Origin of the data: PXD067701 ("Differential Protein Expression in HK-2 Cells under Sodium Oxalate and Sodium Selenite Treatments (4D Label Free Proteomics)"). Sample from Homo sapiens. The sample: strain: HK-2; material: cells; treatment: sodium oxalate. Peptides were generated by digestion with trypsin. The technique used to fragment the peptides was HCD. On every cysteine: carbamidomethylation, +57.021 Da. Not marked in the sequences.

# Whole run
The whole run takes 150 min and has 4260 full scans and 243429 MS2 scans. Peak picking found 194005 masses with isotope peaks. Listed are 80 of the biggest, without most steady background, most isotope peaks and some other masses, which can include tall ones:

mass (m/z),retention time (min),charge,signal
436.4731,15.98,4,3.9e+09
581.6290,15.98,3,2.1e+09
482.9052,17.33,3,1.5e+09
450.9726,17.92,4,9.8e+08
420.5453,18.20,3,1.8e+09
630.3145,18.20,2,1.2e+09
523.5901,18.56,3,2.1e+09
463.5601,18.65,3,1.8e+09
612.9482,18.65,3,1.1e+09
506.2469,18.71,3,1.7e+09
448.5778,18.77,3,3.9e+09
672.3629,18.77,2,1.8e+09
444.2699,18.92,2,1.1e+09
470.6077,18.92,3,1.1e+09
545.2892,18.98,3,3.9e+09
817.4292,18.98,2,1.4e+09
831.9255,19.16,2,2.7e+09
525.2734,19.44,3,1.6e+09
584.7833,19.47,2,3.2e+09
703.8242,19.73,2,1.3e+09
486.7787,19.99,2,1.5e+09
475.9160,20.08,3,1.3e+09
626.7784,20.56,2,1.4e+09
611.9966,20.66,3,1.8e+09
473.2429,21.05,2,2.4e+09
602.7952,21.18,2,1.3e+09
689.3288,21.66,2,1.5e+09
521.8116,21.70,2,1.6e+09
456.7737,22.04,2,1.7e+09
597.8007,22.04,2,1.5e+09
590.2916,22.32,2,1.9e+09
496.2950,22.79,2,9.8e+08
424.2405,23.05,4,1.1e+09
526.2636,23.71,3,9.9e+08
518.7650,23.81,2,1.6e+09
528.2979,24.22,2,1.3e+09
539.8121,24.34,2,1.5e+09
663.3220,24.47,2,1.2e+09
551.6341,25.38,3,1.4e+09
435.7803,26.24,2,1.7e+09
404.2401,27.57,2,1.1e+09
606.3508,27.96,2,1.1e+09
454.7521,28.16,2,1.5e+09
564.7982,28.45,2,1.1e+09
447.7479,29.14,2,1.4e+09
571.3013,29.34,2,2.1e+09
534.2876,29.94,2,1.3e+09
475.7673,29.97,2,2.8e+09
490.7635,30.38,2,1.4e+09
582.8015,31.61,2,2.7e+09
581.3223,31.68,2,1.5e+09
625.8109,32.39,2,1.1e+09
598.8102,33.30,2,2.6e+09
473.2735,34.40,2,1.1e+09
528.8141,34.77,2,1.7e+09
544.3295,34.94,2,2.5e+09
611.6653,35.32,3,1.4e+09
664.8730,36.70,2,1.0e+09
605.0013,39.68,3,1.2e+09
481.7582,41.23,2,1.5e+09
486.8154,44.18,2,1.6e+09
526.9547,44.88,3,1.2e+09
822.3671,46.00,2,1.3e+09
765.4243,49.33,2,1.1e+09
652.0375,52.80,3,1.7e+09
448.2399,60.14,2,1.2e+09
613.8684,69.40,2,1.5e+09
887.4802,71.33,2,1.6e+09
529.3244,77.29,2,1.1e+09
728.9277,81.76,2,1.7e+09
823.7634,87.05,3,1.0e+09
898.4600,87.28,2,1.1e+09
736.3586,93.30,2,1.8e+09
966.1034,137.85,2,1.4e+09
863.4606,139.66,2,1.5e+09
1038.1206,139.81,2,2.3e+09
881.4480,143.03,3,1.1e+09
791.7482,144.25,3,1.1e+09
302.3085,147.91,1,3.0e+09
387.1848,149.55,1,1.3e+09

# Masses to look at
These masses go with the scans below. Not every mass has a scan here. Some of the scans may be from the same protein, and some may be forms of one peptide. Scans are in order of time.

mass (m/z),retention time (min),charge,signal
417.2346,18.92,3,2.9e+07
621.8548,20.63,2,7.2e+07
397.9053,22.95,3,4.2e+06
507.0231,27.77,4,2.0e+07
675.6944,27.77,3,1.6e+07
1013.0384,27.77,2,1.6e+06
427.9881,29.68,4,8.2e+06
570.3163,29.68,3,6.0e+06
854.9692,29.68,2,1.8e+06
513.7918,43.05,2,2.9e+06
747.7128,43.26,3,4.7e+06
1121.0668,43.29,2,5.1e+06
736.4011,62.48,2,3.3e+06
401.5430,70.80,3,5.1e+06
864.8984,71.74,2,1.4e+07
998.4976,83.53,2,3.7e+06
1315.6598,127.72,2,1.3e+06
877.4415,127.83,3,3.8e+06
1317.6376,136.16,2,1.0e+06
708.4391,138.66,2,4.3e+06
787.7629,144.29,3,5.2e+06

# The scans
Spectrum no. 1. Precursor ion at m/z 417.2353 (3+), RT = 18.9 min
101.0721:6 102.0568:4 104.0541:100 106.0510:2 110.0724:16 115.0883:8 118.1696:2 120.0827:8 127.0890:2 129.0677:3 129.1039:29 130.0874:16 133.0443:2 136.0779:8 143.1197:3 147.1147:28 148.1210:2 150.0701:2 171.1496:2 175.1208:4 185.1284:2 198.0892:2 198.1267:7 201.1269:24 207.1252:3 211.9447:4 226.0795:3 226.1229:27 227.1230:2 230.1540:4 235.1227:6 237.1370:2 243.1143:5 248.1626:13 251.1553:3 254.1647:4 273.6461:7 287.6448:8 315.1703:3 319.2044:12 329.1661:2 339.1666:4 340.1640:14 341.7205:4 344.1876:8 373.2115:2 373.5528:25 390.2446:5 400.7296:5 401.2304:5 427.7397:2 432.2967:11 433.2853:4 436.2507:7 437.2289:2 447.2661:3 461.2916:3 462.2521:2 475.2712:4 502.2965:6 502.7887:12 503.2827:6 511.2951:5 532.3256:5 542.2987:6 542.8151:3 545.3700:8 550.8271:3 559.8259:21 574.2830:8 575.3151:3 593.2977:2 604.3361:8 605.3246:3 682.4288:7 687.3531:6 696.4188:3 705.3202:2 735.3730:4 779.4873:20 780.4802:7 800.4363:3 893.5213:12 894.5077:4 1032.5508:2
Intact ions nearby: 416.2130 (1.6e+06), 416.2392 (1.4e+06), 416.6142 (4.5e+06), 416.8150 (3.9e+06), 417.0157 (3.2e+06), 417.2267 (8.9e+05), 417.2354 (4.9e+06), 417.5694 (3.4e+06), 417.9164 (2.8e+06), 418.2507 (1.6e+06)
Proposed peptide: MPQNPHIIATK, probability 0.99
Source protein: Histone-binding protein RBBP7 (RBBP7, Q16576)
Fragment assignments:
Q immonium 101.0721
M immonium 104.0541
H immonium 110.0724
y1-H2O 129.1039
y1-NH3 130.0874
y1 147.1147
int IA 185.1284
int PH-CO 207.1252
y2-H2O 230.1540
int PH 235.1227
y2 248.1626
y3 319.2044
a3 329.1661
int PQN 340.1640
y6 2+ 341.7205
y10 3+ 373.5528
y7 2+ 390.2446
y8 2+ 447.2661
int PHII 461.2916
int NPHI 462.2521
y9-H2O 2+ 502.2965
y9-NH3 2+ 502.7887
y9 2+ 511.2951
int PHIIA 532.3256
y5 545.3700
y10-H2O 2+ 550.8271
y10 2+ 559.8259
y6 682.4288
b6 705.3202
y7 779.4873
y8 893.5213

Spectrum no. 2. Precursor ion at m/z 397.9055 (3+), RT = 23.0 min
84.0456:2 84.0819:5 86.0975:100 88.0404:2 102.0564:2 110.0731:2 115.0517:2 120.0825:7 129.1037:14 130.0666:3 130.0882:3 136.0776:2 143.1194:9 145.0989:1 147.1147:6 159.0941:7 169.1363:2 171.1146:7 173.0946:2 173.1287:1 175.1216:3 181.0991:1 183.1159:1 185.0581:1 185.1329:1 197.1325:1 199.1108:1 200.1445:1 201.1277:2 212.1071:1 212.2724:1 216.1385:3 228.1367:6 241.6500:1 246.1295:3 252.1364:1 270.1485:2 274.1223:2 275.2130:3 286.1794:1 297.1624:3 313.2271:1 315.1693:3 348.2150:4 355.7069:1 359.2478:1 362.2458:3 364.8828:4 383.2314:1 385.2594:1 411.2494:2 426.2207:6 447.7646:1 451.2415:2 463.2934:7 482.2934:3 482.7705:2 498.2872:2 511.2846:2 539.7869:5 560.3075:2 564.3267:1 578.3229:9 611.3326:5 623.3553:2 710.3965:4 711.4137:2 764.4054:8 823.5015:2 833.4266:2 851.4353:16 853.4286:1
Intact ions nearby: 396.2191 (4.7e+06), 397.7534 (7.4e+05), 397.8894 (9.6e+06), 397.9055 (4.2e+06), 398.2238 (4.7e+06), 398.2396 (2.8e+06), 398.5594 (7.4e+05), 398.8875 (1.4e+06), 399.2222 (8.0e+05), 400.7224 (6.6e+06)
Proposed peptide: VPTALVEAHVR, probability 0.75
Source protein: SWI/SNF complex subunit SMARCC2 (SMARCC2, Q8TAQ2), if the peptide is right
Fragment assignments:
E-H2O immonium 84.0456
L/I immonium 86.0975
E immonium 102.0564
H immonium 110.0731
a2 169.1363
y1 175.1216
b2 197.1325
y4 2+ 241.6500
int PTA-H2O 252.1364
int PTA 270.1485
int TAL 286.1794
y5-H2O 2+ 297.1624
y6 2+ 355.7069
int PTAL 383.2314
y3 411.2494
y8 2+ 447.7646
b5 482.2934
y9 2+ 498.2872
y5 611.3326
b7 710.3965

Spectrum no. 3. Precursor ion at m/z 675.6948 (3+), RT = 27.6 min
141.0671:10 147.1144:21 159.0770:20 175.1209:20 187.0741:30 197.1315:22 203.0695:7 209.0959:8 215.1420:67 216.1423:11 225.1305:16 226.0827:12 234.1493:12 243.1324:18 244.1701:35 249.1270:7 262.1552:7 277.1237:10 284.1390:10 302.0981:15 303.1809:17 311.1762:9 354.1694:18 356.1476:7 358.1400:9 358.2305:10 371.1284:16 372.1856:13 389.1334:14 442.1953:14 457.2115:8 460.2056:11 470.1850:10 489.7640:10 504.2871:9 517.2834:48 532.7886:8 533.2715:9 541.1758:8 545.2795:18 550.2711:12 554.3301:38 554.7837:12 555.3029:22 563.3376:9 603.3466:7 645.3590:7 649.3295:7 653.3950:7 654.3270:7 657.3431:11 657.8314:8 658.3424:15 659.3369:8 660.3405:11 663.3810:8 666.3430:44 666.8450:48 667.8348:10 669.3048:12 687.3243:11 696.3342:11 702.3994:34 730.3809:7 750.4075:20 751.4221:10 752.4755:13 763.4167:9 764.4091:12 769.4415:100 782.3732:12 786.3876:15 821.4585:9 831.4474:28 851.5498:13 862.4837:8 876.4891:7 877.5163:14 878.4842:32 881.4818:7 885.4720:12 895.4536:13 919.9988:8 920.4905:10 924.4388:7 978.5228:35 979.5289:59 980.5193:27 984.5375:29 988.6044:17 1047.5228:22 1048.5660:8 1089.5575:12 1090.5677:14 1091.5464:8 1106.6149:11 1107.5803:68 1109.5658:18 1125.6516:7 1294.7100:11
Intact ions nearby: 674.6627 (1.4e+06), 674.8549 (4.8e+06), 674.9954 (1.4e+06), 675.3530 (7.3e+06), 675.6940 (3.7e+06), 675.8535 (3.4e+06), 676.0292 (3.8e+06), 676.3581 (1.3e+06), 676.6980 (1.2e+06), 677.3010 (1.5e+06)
Proposed peptide: GEDSVPDTVHHVVVPVNPK, probability 0.99
Source protein: ATP-dependent RNA helicase DDX1 (DDX1, Q92499)
Fragment assignments:
y1 147.1144
a2 159.0770
b2 187.0741
y2 244.1701
b3 302.0981
int PVN 311.1762
b4-H2O 371.1284
b4 389.1334
b5-H2O 470.1850
int PDTVH 550.2711
y5 554.3301
y10 2+ 563.3376
y6 653.3950
y12 2+ 663.3810
int PDTVHH 687.3243
y7 752.4755
y14 2+ 769.4415
y8 851.5498
y16 2+ 862.4837
y17 2+ 919.9988
y18 2+ 984.5375
y9 988.6044
y10 1125.6516

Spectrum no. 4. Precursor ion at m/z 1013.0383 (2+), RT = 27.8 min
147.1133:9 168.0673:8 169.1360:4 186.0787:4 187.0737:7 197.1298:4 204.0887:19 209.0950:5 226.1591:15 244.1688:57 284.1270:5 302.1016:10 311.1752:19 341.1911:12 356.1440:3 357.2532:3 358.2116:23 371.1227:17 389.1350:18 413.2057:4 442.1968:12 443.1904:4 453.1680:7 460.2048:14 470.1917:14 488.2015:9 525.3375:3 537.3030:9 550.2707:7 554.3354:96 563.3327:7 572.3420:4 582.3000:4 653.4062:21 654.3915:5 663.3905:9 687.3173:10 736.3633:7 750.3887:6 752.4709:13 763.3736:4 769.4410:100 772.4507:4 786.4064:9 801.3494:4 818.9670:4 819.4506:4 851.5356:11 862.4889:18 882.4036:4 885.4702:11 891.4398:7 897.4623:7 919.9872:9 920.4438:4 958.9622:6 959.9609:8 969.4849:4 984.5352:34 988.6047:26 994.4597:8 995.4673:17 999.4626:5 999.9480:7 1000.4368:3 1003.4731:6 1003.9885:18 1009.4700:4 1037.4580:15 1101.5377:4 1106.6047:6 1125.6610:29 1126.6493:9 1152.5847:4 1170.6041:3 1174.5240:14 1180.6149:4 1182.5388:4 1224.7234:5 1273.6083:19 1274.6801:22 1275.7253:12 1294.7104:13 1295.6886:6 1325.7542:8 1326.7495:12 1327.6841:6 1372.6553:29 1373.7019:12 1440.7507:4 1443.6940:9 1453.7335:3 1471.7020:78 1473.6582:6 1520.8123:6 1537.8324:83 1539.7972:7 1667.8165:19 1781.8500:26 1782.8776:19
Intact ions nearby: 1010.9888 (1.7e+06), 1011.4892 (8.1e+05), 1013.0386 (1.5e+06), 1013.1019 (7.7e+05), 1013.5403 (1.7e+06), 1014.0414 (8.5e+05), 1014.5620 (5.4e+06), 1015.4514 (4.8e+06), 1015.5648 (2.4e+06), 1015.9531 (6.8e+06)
The same neutral mass as scan 3, at another charge and at about the same time. Shared peaks include scan 3's y9, y10, y10 2+, y12 2+, y14 2+, y16 2+, y17 2+ and y18 2+.
Proposed peptide: GEDSVPDTVHHVVVPVNPK, probability 0.99
Source protein: ATP-dependent RNA helicase DDX1 (DDX1, Q92499)
Fragment assignments:
y1 147.1133
int VP-CO 169.1360
b2 187.0737
int VP 197.1298
y2 244.1688
b3 302.1016
int PVN 311.1752
y3 358.2116
b4-H2O 371.1227
b4 389.1350
int VPDT 413.2057
a5 460.2048
b5-H2O 470.1917
b5 488.2015
y5-NH3 537.3030
y5 554.3354
y10 2+ 563.3327
y6 653.4062
y12-H2O 2+ 654.3915
y12 2+ 663.3905
b14 2+ 736.3633
y7 752.4709
y14 2+ 769.4410
y15 2+ 818.9670
y8 851.5356
y16 2+ 862.4889
b9-H2O 882.4036
b17 2+ 891.4398
y17 2+ 919.9872
y18 2+ 984.5352
y9 988.6047
a10 1009.4700
b10 1037.4580
y10 1125.6610
b11 1174.5240
y11 1224.7234
b12 1273.6083
y12 1325.7542
y12 isotope 1326.7495
b13 1372.6553
b14-H2O 1453.7335
b14 1471.7020
y14-NH3 1520.8123
y14 1537.8324
b16 1667.8165
b17 1781.8500

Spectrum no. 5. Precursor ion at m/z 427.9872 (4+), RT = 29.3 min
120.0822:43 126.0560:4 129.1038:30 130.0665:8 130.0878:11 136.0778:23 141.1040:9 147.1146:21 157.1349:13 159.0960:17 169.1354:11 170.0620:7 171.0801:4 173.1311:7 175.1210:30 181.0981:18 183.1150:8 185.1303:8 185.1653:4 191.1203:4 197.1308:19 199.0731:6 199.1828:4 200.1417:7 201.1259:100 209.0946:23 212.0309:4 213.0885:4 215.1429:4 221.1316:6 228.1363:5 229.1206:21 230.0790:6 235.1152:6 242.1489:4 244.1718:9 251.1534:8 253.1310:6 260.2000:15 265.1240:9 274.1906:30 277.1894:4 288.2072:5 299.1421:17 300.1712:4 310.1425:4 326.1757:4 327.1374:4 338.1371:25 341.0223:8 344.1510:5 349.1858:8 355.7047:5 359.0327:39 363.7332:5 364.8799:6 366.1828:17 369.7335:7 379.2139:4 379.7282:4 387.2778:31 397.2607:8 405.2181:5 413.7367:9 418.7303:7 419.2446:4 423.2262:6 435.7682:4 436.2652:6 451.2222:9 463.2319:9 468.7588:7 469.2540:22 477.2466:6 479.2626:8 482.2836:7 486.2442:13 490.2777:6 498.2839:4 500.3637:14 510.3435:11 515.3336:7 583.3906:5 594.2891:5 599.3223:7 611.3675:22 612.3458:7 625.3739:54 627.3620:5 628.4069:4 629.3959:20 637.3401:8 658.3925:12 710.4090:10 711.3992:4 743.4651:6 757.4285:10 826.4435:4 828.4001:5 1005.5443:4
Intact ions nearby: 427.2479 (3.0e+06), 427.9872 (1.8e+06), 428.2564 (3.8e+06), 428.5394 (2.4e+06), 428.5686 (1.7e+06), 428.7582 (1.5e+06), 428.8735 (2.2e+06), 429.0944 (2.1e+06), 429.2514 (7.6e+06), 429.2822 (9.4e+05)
Proposed peptide: MKEEVPTALVEAHVR, probability 0.90
Source protein: SWI/SNF complex subunit SMARCC2 (SMARCC2, Q8TAQ2)
Fragment assignments:
y1 175.1210
y2 274.1906
y6 2+ 355.7047
y10 3+ 364.8799
y4 482.2836
y9 2+ 498.2839
y6 710.4090

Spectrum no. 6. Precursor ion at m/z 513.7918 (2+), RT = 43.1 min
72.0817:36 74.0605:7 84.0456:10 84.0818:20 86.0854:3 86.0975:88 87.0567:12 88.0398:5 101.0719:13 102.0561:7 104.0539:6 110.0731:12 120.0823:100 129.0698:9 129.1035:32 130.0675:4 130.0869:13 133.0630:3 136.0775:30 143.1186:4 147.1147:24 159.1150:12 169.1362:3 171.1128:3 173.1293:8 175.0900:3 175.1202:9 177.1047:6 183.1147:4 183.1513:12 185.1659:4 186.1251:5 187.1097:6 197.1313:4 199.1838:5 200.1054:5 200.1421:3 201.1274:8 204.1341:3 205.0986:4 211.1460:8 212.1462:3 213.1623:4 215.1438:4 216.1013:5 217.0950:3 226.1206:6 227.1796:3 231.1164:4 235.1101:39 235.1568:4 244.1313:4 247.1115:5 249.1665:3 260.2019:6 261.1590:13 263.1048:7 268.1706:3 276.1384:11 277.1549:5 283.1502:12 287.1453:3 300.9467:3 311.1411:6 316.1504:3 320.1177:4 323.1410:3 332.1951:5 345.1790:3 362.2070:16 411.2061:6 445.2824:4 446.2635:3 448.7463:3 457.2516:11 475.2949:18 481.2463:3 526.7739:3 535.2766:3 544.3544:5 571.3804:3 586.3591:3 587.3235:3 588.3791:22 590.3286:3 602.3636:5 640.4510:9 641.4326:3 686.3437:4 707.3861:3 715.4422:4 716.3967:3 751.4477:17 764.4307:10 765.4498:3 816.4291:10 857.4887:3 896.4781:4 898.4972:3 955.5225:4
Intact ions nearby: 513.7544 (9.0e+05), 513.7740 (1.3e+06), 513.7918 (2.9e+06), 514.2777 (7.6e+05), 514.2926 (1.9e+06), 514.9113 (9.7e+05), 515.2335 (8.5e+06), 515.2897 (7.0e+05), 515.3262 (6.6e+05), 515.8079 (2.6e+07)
Proposed peptide: AGFYIITNK, probability 0.99
Source protein: Structural maintenance of chromosomes protein 4 (SMC4, Q9NTJ3)
Fragment assignments:
T immonium 74.0605
K-NH3 immonium 84.0818
L/I immonium 86.0975
N immonium 87.0567
a2 101.0719
F immonium 120.0823
b2 129.0698
y1-H2O 129.1035
y1-NH3 130.0869
Y immonium 136.0775
y1 147.1147
int GF-CO 177.1047
int IT-H2O 197.1313
int II-CO 199.1838
int GF 205.0986
int IT 215.1438
int TN 216.1013
int II 227.1796
y2-NH3 244.1313
y2 261.1590
b3 276.1384
int FY-CO 283.1502
int FY 311.1411
y3-NH3 345.1790
y3 362.2070
y4 475.2949
y5 588.3791
y6 751.4477
y8 955.5225

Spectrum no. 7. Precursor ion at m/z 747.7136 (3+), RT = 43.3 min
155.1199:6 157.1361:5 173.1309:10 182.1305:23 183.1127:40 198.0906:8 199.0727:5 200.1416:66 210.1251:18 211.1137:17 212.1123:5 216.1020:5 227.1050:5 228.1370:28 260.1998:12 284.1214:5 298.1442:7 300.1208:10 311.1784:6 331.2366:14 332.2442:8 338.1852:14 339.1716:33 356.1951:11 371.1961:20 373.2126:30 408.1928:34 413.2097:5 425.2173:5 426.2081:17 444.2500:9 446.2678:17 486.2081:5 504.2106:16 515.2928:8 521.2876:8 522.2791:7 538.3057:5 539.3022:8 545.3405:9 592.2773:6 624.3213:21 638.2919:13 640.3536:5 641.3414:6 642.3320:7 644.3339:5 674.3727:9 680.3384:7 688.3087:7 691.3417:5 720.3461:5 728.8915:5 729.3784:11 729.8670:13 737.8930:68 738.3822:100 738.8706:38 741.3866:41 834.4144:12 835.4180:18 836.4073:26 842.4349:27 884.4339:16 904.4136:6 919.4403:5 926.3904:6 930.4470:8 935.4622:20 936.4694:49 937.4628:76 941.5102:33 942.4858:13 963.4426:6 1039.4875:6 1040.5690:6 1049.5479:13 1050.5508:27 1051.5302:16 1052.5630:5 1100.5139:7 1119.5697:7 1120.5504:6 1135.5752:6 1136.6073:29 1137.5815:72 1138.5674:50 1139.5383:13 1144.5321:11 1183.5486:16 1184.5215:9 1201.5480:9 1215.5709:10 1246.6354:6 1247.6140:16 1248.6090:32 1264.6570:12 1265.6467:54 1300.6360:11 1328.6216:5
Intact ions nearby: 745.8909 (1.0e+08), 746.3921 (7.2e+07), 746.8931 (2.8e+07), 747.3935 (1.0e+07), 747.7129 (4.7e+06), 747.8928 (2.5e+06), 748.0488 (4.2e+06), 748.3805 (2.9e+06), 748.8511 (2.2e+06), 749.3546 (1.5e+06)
Proposed peptide: YGPGEPSPVSETVVTPEAAPEK, probability 0.90
Source protein: Neural cell adhesion molecule L1 (L1CAM, P32004)
Fragment assignments:
y7 2+ 371.1961
y3 373.2126
y8-NH3 2+ 413.2097
y4 444.2500
b5-H2O 486.2081
b5 504.2106
y5 515.2928
y6 644.3339
b7 688.3087
y14 2+ 728.8915
y7 741.3866
y8 842.4349
b9 884.4339
y9 941.5102
y10 1040.5690
b11 1100.5139
b12-H2O 1183.5486
b12 1201.5480
b13 1300.6360

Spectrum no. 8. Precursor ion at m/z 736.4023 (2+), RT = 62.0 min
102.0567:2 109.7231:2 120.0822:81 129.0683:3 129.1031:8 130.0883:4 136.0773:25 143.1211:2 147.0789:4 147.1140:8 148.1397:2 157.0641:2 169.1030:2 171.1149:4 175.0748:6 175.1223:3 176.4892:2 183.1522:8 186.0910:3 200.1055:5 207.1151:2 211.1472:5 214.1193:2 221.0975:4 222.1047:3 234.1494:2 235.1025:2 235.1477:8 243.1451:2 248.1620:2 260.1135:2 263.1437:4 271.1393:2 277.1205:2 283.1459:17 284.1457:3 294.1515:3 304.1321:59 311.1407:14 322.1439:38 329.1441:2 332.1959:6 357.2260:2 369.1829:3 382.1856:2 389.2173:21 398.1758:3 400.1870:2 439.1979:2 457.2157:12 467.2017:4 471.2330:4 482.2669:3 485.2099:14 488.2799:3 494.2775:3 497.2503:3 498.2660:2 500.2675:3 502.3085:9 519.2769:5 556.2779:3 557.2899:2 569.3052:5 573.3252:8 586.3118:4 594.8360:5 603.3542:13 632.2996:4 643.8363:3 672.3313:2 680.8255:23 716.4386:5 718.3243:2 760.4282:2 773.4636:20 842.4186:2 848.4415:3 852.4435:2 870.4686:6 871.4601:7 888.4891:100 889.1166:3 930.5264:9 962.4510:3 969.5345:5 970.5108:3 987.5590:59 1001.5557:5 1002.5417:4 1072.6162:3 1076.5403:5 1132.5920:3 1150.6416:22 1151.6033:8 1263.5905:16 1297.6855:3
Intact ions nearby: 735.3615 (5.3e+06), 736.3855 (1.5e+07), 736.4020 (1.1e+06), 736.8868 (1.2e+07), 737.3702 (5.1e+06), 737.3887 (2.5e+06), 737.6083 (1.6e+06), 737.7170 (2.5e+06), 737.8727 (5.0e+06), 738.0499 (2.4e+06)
Proposed peptide: GAAAEAAGILQDAVSK, probability 0.80
Source protein: Huntingtin-interacting protein 1-related protein (HIP1R, O75146), if the peptide is right
Fragment assignments:
E immonium 102.0567
b2 129.0683
y1-H2O 129.1031
y1-NH3 130.0883
y1 147.1140
b3 200.1055
y2 234.1494
b4 271.1393
b5 400.1870
b6 471.2330
y5 519.2769
y7 760.4282
y9 930.5264
y10 1001.5557
y11 1072.6162

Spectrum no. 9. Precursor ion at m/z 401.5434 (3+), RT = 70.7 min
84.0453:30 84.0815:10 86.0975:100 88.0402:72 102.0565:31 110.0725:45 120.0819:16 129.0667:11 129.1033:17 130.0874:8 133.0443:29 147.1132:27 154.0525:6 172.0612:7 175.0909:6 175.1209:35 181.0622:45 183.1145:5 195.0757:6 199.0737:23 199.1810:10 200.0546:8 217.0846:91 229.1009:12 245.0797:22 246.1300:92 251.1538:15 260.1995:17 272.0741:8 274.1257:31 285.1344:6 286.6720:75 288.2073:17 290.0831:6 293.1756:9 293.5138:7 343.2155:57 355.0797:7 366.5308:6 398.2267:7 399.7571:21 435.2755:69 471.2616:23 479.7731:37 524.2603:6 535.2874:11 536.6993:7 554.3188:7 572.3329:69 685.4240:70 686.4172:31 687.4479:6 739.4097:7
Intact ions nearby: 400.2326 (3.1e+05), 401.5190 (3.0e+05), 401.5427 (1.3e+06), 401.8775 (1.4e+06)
Proposed peptide: DECILHFLR, probability 0.99
Source protein: SWI/SNF complex subunit SMARCC2 (SMARCC2, Q8TAQ2) (or a close relative)
Fragment assignments:
E-H2O immonium 84.0453
L/I immonium 86.0975
a1 88.0402
E immonium 102.0565
H immonium 110.0725
F immonium 120.0819
C(cam) immonium 133.0443
y1 175.1209
a2 217.0846
b2 245.0797
int CI-CO 246.1300
int LH 251.1538
int EC-H2O 272.0741
int CI 274.1257
y4 2+ 286.6720
y2 288.2073
int EC 290.0831
y5 2+ 343.2155
y6 2+ 399.7571
y3 435.2755
y7-NH3 2+ 471.2616
y7 2+ 479.7731
y8-H2O 2+ 535.2874
y4 572.3329
y5 685.4240

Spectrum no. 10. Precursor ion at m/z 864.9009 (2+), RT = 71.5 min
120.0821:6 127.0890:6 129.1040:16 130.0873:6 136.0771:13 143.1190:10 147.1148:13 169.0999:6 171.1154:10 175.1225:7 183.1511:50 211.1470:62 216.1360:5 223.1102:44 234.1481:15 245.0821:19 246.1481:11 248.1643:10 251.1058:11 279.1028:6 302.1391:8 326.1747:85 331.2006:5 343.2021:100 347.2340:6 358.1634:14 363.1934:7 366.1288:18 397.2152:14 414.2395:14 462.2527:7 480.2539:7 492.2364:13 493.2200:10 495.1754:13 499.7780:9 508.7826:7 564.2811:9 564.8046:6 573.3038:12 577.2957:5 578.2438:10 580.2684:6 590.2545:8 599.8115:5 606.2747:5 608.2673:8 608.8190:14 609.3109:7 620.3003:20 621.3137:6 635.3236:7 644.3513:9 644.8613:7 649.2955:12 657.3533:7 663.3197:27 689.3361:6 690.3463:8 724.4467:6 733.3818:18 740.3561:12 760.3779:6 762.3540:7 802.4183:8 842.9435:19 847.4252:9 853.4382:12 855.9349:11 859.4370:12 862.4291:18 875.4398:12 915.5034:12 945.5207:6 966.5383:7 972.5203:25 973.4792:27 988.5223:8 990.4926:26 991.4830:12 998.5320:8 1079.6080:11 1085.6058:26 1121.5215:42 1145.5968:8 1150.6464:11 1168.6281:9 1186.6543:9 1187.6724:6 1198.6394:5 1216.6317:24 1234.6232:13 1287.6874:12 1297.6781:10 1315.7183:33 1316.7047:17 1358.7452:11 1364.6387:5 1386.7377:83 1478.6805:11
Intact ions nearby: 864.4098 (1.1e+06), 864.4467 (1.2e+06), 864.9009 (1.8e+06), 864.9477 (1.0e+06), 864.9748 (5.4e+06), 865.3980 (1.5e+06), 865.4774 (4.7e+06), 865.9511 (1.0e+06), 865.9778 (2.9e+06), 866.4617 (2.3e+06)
Proposed peptide: no confident match

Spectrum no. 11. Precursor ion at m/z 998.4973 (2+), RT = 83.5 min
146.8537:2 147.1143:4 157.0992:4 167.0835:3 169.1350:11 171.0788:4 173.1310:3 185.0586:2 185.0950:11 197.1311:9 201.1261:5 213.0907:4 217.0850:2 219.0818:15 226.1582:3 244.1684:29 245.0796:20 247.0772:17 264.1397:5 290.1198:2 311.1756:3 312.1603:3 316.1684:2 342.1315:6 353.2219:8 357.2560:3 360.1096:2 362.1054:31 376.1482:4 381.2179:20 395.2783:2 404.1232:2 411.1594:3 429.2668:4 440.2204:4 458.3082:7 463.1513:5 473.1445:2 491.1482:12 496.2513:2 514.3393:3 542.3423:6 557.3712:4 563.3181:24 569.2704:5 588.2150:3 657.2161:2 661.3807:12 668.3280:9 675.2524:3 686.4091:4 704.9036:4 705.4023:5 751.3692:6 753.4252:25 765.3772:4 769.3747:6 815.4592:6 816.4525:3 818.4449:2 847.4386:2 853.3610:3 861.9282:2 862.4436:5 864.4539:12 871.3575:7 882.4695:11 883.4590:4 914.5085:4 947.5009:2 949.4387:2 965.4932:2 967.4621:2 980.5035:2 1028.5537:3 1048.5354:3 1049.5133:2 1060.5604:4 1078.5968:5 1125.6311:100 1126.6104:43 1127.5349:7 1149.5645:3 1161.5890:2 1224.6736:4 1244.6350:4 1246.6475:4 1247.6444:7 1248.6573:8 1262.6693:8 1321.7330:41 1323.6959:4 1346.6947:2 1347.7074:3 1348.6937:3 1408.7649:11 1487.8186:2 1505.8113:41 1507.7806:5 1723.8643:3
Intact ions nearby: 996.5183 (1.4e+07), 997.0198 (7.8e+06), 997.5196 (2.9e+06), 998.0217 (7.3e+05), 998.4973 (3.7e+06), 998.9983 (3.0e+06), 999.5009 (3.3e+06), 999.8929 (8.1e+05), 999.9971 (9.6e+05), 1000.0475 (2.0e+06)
Proposed peptide: DMDEPSPVPNVEEVTLPK, probability 0.99
Source protein: SWI/SNF complex subunit SMARCC2 (SMARCC2, Q8TAQ2)
Fragment assignments:
y1 147.1143
int PS-CO 157.0992
int PS-H2O 167.0835
int PV-CO 169.1350
int VT-CO 173.1310
int PS 185.0950
int PV 197.1311
int VT 201.1261
int DE-CO 217.0850
a2 219.0818
y2-H2O 226.1582
y2 244.1684
int DE 245.0796
b2 247.0772
int VPN 311.1756
int DEP 342.1315
y3 357.2560
b3 362.1054
int PSPV 381.2179
int PNVE 440.2204
y4 458.3082
a4 463.1513
b4-H2O 473.1445
b4 491.1482
y5 557.3712
y10 2+ 563.3181
b6-H2O 657.2161
y12 2+ 661.3807
int PNVEEV 668.3280
y6 686.4091
y13 2+ 704.9036
y13 2+ isotope 705.4023
y14 2+ 753.4252
y7 815.4592
b8-H2O 853.3610
b8 871.3575
y8 914.5085
y9 1028.5537
y10 1125.6311
y11 1224.6736
y12 1321.7330
y13 1408.7649
y14-H2O 1487.8186
y14 1505.8113

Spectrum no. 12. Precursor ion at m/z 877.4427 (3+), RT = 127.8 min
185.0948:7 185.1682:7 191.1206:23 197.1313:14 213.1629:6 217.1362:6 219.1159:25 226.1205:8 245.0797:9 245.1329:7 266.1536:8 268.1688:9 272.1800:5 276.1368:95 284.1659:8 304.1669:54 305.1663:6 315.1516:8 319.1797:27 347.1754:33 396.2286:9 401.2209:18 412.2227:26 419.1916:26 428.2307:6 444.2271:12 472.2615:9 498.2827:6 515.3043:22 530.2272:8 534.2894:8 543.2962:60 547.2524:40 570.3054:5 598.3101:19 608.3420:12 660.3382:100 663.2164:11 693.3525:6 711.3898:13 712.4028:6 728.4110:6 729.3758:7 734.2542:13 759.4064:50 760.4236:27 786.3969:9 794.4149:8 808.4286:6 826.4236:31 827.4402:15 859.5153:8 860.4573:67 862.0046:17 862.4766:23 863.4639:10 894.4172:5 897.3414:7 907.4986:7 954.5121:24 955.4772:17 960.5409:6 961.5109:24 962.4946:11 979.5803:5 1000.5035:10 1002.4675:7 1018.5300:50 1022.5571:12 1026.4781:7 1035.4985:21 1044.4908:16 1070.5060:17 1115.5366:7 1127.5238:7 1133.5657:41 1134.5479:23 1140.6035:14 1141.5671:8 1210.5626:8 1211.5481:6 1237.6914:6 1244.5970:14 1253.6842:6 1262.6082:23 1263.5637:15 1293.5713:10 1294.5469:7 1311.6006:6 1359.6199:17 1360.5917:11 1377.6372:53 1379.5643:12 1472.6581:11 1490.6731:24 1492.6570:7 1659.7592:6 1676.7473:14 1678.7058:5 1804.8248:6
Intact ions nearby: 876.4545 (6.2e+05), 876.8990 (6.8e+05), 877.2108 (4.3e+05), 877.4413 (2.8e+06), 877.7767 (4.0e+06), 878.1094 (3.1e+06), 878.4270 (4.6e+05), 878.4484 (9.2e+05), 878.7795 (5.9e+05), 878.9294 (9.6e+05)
Proposed peptide: AFGAPVPSVQWLDEDGTTVLQDER, probability 0.99
Source protein: Neural cell adhesion molecule L1 (L1CAM, P32004)
Fragment assignments:
int PS 185.0948
int VL-CO 185.1682
a2 191.1206
int PV 197.1313
int VL 213.1629
b2 219.1159
int GAP 226.1205
int DE 245.0797
int VPS-H2O 266.1536
int APV 268.1688
b3 276.1368
int VPS 284.1659
y2 304.1669
a4 319.1797
b4 347.1754
int PSVQ 412.2227
y3 419.1916
int QWL 428.2307
b5 444.2271
a6 515.3043
y4-NH3 530.2272
b6 543.2962
y4 547.2524
y5 660.3382
int PSVQWL 711.3898
y6 759.4064
b9-H2O 808.4286
y7 860.4573
y15-NH3 2+ 894.4172
b10 954.5121
y8 961.5109
y9-H2O 1000.5035
y9 1018.5300
y18-H2O 2+ 1035.4985
y18 2+ 1044.4908
y10-H2O 1115.5366
y10 1133.5657
b11 1140.6035
y11-H2O 1244.5970
b12 1253.6842
y11 1262.6082
y12-H2O 1359.6199
y12-NH3 1360.5917
y12 1377.6372
y14-NH3 1659.7592
y15 1804.8248

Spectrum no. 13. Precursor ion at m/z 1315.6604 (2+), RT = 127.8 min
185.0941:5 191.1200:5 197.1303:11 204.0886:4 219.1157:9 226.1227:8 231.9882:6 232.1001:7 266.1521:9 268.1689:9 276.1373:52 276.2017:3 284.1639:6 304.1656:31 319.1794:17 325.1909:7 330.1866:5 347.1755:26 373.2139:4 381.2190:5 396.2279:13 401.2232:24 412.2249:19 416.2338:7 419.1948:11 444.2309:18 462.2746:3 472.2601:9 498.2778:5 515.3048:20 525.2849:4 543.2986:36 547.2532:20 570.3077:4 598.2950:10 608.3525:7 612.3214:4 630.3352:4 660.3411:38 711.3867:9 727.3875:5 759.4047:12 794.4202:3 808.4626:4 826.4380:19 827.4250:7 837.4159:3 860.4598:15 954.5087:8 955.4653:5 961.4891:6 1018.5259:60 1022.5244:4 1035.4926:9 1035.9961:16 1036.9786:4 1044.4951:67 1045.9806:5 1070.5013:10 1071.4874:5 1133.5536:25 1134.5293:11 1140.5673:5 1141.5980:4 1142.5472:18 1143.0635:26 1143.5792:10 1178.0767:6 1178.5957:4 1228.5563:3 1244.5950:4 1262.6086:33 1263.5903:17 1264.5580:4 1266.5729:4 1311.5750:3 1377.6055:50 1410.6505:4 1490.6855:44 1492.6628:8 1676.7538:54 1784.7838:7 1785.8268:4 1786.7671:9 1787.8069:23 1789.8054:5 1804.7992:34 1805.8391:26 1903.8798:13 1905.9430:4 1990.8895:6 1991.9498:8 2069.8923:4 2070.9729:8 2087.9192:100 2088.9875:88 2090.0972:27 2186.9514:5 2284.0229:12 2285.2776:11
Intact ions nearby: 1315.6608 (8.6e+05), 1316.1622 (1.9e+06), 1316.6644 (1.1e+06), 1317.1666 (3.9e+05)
Same neutral mass as scan 12, at another charge and at about the same time. Shared peaks include that scan's y6, y7, y8, y9, y10, y11, y15 and y18 2+.
Proposed peptide: AFGAPVPSVQWLDEDGTTVLQDER, probability 0.99
Source protein: Neural cell adhesion molecule L1 (L1CAM, P32004)
Fragment assignments:
int PS 185.0941
a2 191.1200
int PV 197.1303
b2 219.1157
int GAP 226.1227
int VPS-H2O 266.1521
int APV 268.1689
b3 276.1373
int VPS 284.1639
y2 304.1656
a4 319.1794
int GAPV 325.1909
b4 347.1755
int PVPS 381.2190
int PSVQ 412.2249
a5 416.2338
y3 419.1948
b5 444.2309
a6 515.3048
b6-H2O 525.2849
b6 543.2986
y4 547.2532
y5 660.3411
int PSVQWL 711.3867
b8 727.3875
y6 759.4047
b9 826.4380
y7 860.4598
b10 954.5087
y8 961.4891
y9 1018.5259
y18-H2O 2+ 1035.4926
y18-NH3 2+ 1035.9961
y18 2+ 1044.4951
y10 1133.5536
b11 1140.5673
y20 2+ 1142.5472
y21 2+ 1178.0767
y11-H2O 1244.5950
y11 1262.6086
y12 1377.6055
y13 1490.6855
y14 1676.7538
y15-NH3 1787.8069
y15 1804.7992
y16 1903.8798
y18-NH3 2070.9729

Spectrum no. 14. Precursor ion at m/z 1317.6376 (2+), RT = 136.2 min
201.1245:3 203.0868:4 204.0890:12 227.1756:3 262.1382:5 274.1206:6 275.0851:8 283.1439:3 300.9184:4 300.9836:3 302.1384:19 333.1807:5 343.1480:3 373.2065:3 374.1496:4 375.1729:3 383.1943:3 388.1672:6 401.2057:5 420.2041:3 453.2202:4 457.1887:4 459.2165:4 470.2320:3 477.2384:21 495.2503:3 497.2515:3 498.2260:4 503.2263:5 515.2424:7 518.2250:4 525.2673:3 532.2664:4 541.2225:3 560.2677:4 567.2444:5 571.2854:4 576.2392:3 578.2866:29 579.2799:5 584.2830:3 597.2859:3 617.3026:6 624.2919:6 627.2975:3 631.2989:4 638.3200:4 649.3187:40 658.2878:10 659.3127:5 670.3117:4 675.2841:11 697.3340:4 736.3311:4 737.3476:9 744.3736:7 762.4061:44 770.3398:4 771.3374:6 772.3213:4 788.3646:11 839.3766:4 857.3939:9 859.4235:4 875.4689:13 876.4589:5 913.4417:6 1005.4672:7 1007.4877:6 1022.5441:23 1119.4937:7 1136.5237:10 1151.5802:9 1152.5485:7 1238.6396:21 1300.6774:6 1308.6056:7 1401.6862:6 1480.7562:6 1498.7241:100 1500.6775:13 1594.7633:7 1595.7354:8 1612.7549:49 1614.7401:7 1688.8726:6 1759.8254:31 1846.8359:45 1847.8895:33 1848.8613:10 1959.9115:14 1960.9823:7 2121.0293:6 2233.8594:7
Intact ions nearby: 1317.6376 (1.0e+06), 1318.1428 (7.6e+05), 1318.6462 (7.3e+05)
Proposed peptide: TAEVNCLSFNPYSEFILATGSADK, probability 0.99
Source protein: Histone-binding protein RBBP7 (RBBP7, Q16576) (or a close relative)
Fragment assignments:
int LS 201.1245
int IL 227.1756
y2 262.1382
b3 302.1384
y3 333.1807
int VNC 374.1496
b4-H2O 383.1943
int NCL 388.1672
b4 401.2057
y4 420.2041
y5-H2O 459.2165
y5 477.2384
b5-NH3 498.2260
b5 515.2424
y6-H2O 560.2677
y6 578.2866
y7-H2O 631.2989
y7 649.3187
b6 675.2841
y8 762.4061
b7-H2O 770.3398
b7-NH3 771.3374
b7 788.3646
b8-H2O 857.3939
y9 875.4689
y10 1022.5441
b10-NH3 1119.4937
b10 1136.5237
y11 1151.5802
y12 1238.6396
precursor-H2O 2+ 1308.6056
y13 1401.6862
y14-H2O 1480.7562
y14 1498.7241
y15-H2O 1594.7633
y15-NH3 1595.7354
y15 1612.7549
y16 1759.8254

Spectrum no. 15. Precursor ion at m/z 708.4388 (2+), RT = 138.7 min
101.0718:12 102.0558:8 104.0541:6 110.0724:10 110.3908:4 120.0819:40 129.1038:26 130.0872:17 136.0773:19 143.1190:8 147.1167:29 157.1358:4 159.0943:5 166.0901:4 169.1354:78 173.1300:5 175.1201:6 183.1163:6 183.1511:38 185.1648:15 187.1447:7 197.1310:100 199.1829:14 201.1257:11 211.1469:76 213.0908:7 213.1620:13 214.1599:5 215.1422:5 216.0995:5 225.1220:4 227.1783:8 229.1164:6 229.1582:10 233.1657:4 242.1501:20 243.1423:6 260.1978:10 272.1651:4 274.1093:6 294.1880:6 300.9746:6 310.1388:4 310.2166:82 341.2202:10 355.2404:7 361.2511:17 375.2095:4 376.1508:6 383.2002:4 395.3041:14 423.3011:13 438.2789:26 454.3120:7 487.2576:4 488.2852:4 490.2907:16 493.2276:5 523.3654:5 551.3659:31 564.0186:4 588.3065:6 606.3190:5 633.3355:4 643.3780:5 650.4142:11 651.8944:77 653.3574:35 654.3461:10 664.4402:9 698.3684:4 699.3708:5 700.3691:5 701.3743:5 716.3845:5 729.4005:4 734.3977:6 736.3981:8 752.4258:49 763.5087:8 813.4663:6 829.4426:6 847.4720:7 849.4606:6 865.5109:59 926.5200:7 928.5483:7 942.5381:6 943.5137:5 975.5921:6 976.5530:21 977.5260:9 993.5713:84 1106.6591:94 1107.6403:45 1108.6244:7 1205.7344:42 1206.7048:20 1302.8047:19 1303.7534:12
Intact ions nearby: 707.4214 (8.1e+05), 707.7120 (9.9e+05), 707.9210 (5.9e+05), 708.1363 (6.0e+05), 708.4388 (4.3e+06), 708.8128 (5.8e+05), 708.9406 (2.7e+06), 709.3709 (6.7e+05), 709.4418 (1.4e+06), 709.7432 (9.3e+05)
Proposed peptide: IPVIQIVYETLK, probability 0.99
Source protein: ATP-dependent RNA helicase DDX1 (DDX1, Q92499)
Fragment assignments:
Q immonium 101.0718
E immonium 102.0558
y1-H2O 129.1038
y1-NH3 130.0872
Y immonium 136.0773
y1 147.1167
int PV-CO 169.1354
a2 183.1511
int VI-CO 185.1648
int TL-CO 187.1447
int PV 197.1310
b2 211.1469
int VI 213.1620
int TL 215.1422
int IQ 242.1501
y2 260.1978
b3 310.2166
int VIQ 341.2202
int IQI 355.2404
y3 361.2511
a4 395.3041
b4 423.3011
int PVIQ 438.2789
y8-H2O 2+ 488.2852
y4 490.2907
a5 523.3654
b5 551.3659
y11-NH3 2+ 643.3780
y11 2+ 651.8944
y5 653.3574
b6 664.4402
y6 752.4258
b7 763.5087
y7 865.5109
y8-NH3 976.5530
y8 993.5713
y9 1106.6591
y10 1205.7344

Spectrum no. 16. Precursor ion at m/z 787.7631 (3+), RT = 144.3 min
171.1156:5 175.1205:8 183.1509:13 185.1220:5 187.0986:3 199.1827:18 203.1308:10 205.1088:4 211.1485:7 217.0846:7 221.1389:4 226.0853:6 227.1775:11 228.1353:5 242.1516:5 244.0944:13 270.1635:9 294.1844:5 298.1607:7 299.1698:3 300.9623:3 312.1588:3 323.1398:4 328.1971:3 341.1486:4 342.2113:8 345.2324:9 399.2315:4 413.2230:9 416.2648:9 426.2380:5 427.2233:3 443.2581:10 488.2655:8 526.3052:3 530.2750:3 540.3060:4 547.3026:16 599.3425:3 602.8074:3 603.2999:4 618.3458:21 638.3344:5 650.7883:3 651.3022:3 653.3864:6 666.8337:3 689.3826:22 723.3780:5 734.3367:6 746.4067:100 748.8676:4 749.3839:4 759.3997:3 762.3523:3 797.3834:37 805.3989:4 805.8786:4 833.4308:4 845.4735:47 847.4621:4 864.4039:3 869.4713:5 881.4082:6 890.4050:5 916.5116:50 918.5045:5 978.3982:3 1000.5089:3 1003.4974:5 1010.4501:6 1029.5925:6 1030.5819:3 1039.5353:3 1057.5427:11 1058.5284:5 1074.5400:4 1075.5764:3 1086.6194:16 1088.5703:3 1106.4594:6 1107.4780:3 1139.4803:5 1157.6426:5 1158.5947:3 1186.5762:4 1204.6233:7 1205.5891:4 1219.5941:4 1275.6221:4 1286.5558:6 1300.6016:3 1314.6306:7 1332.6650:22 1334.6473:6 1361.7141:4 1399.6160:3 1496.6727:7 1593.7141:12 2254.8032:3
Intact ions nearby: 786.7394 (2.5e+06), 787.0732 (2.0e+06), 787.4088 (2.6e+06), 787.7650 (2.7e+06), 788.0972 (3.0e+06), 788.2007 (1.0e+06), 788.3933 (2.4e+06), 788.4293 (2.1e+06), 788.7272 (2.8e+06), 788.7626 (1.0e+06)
Proposed peptide: IIDTPISEMGFAGIAVGAAMAGLR, probability 0.90
Fragment assignments:
int GI 171.1156
y1 175.1205
a2 199.1827
int DT 217.0846
b2 227.1775
int AVG 228.1353
int AGI 242.1516
y3-NH3 328.1971
b3 342.2113
y3 345.2324
y4-NH3 399.2315
y4 416.2648
int IDTP 427.2233
b4 443.2581
y5-NH3 530.2750
b5 540.3060
y5 547.3026
y6 618.3458
b6 653.3864
y7 689.3826
y8 746.4067
y9 845.4735
b8 869.4713
y10 916.5116
b9 1000.5089
y11 1029.5925
b10-H2O 1039.5353
b10 1057.5427
y12 1086.6194
y13 1157.6426
b11-H2O 1186.5762
b12 1275.6221
b13-H2O 1314.6306
b13 1332.6650

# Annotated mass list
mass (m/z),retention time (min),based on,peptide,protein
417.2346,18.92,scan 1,MPQNPHIIATK,RBBP7
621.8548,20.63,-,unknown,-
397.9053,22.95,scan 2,VPTALVEAHVR (uncertain),"SMARCC2, if the peptide is right"
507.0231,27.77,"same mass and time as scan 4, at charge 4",GEDSVPDTVHHVVVPVNPK,DDX1
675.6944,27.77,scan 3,GEDSVPDTVHHVVVPVNPK,DDX1
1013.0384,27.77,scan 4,GEDSVPDTVHHVVVPVNPK,DDX1
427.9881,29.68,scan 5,MKEEVPTALVEAHVR,SMARCC2
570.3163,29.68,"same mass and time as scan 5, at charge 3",MKEEVPTALVEAHVR,SMARCC2
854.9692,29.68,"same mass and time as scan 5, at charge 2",MKEEVPTALVEAHVR,SMARCC2
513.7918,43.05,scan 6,AGFYIITNK,SMC4
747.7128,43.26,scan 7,YGPGEPSPVSETVVTPEAAPEK,L1CAM
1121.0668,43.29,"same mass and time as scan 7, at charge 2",YGPGEPSPVSETVVTPEAAPEK,L1CAM
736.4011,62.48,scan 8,GAAAEAAGILQDAVSK (uncertain),"HIP1R, if the peptide is right"
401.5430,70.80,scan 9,DECILHFLR,SMARCC2 (or a close relative)
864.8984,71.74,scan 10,unknown,-
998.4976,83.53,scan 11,DMDEPSPVPNVEEVTLPK,SMARCC2
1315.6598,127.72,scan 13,AFGAPVPSVQWLDEDGTTVLQDER,L1CAM
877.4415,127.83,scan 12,AFGAPVPSVQWLDEDGTTVLQDER,L1CAM
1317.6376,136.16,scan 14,TAEVNCLSFNPYSEFILATGSADK,RBBP7 (or a close relative)
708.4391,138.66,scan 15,IPVIQIVYETLK,DDX1
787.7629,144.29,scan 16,IIDTPISEMGFAGIAVGAAMAGLR,-

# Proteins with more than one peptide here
- Scans 1 and 14: 2 peptides of Histone-binding protein RBBP7 (RBBP7, Q16576). These scans cover residues 132-142 and 272-295 of its 425 residues. 1 of the peptides could also come from a close relative.
- Scans 3, 4 and 15: 2 peptides of ATP-dependent RNA helicase DDX1 (DDX1, Q92499). These scans cover residues 58-69 and 433-451 of its 740 residues.
- Scans 5, 9 and 11: 3 peptides of SWI/SNF complex subunit SMARCC2 (SMARCC2, Q8TAQ2). These scans cover residues 342-359, 633-641 and 703-717 of its 1214 residues. 1 of the peptides could also come from a close relative. Scan 2 may belong here too.
- Scans 7, 12 and 13: 2 peptides of Neural cell adhesion molecule L1 (L1CAM, P32004). These scans cover residues 450-473 and 695-716 of its 1257 residues.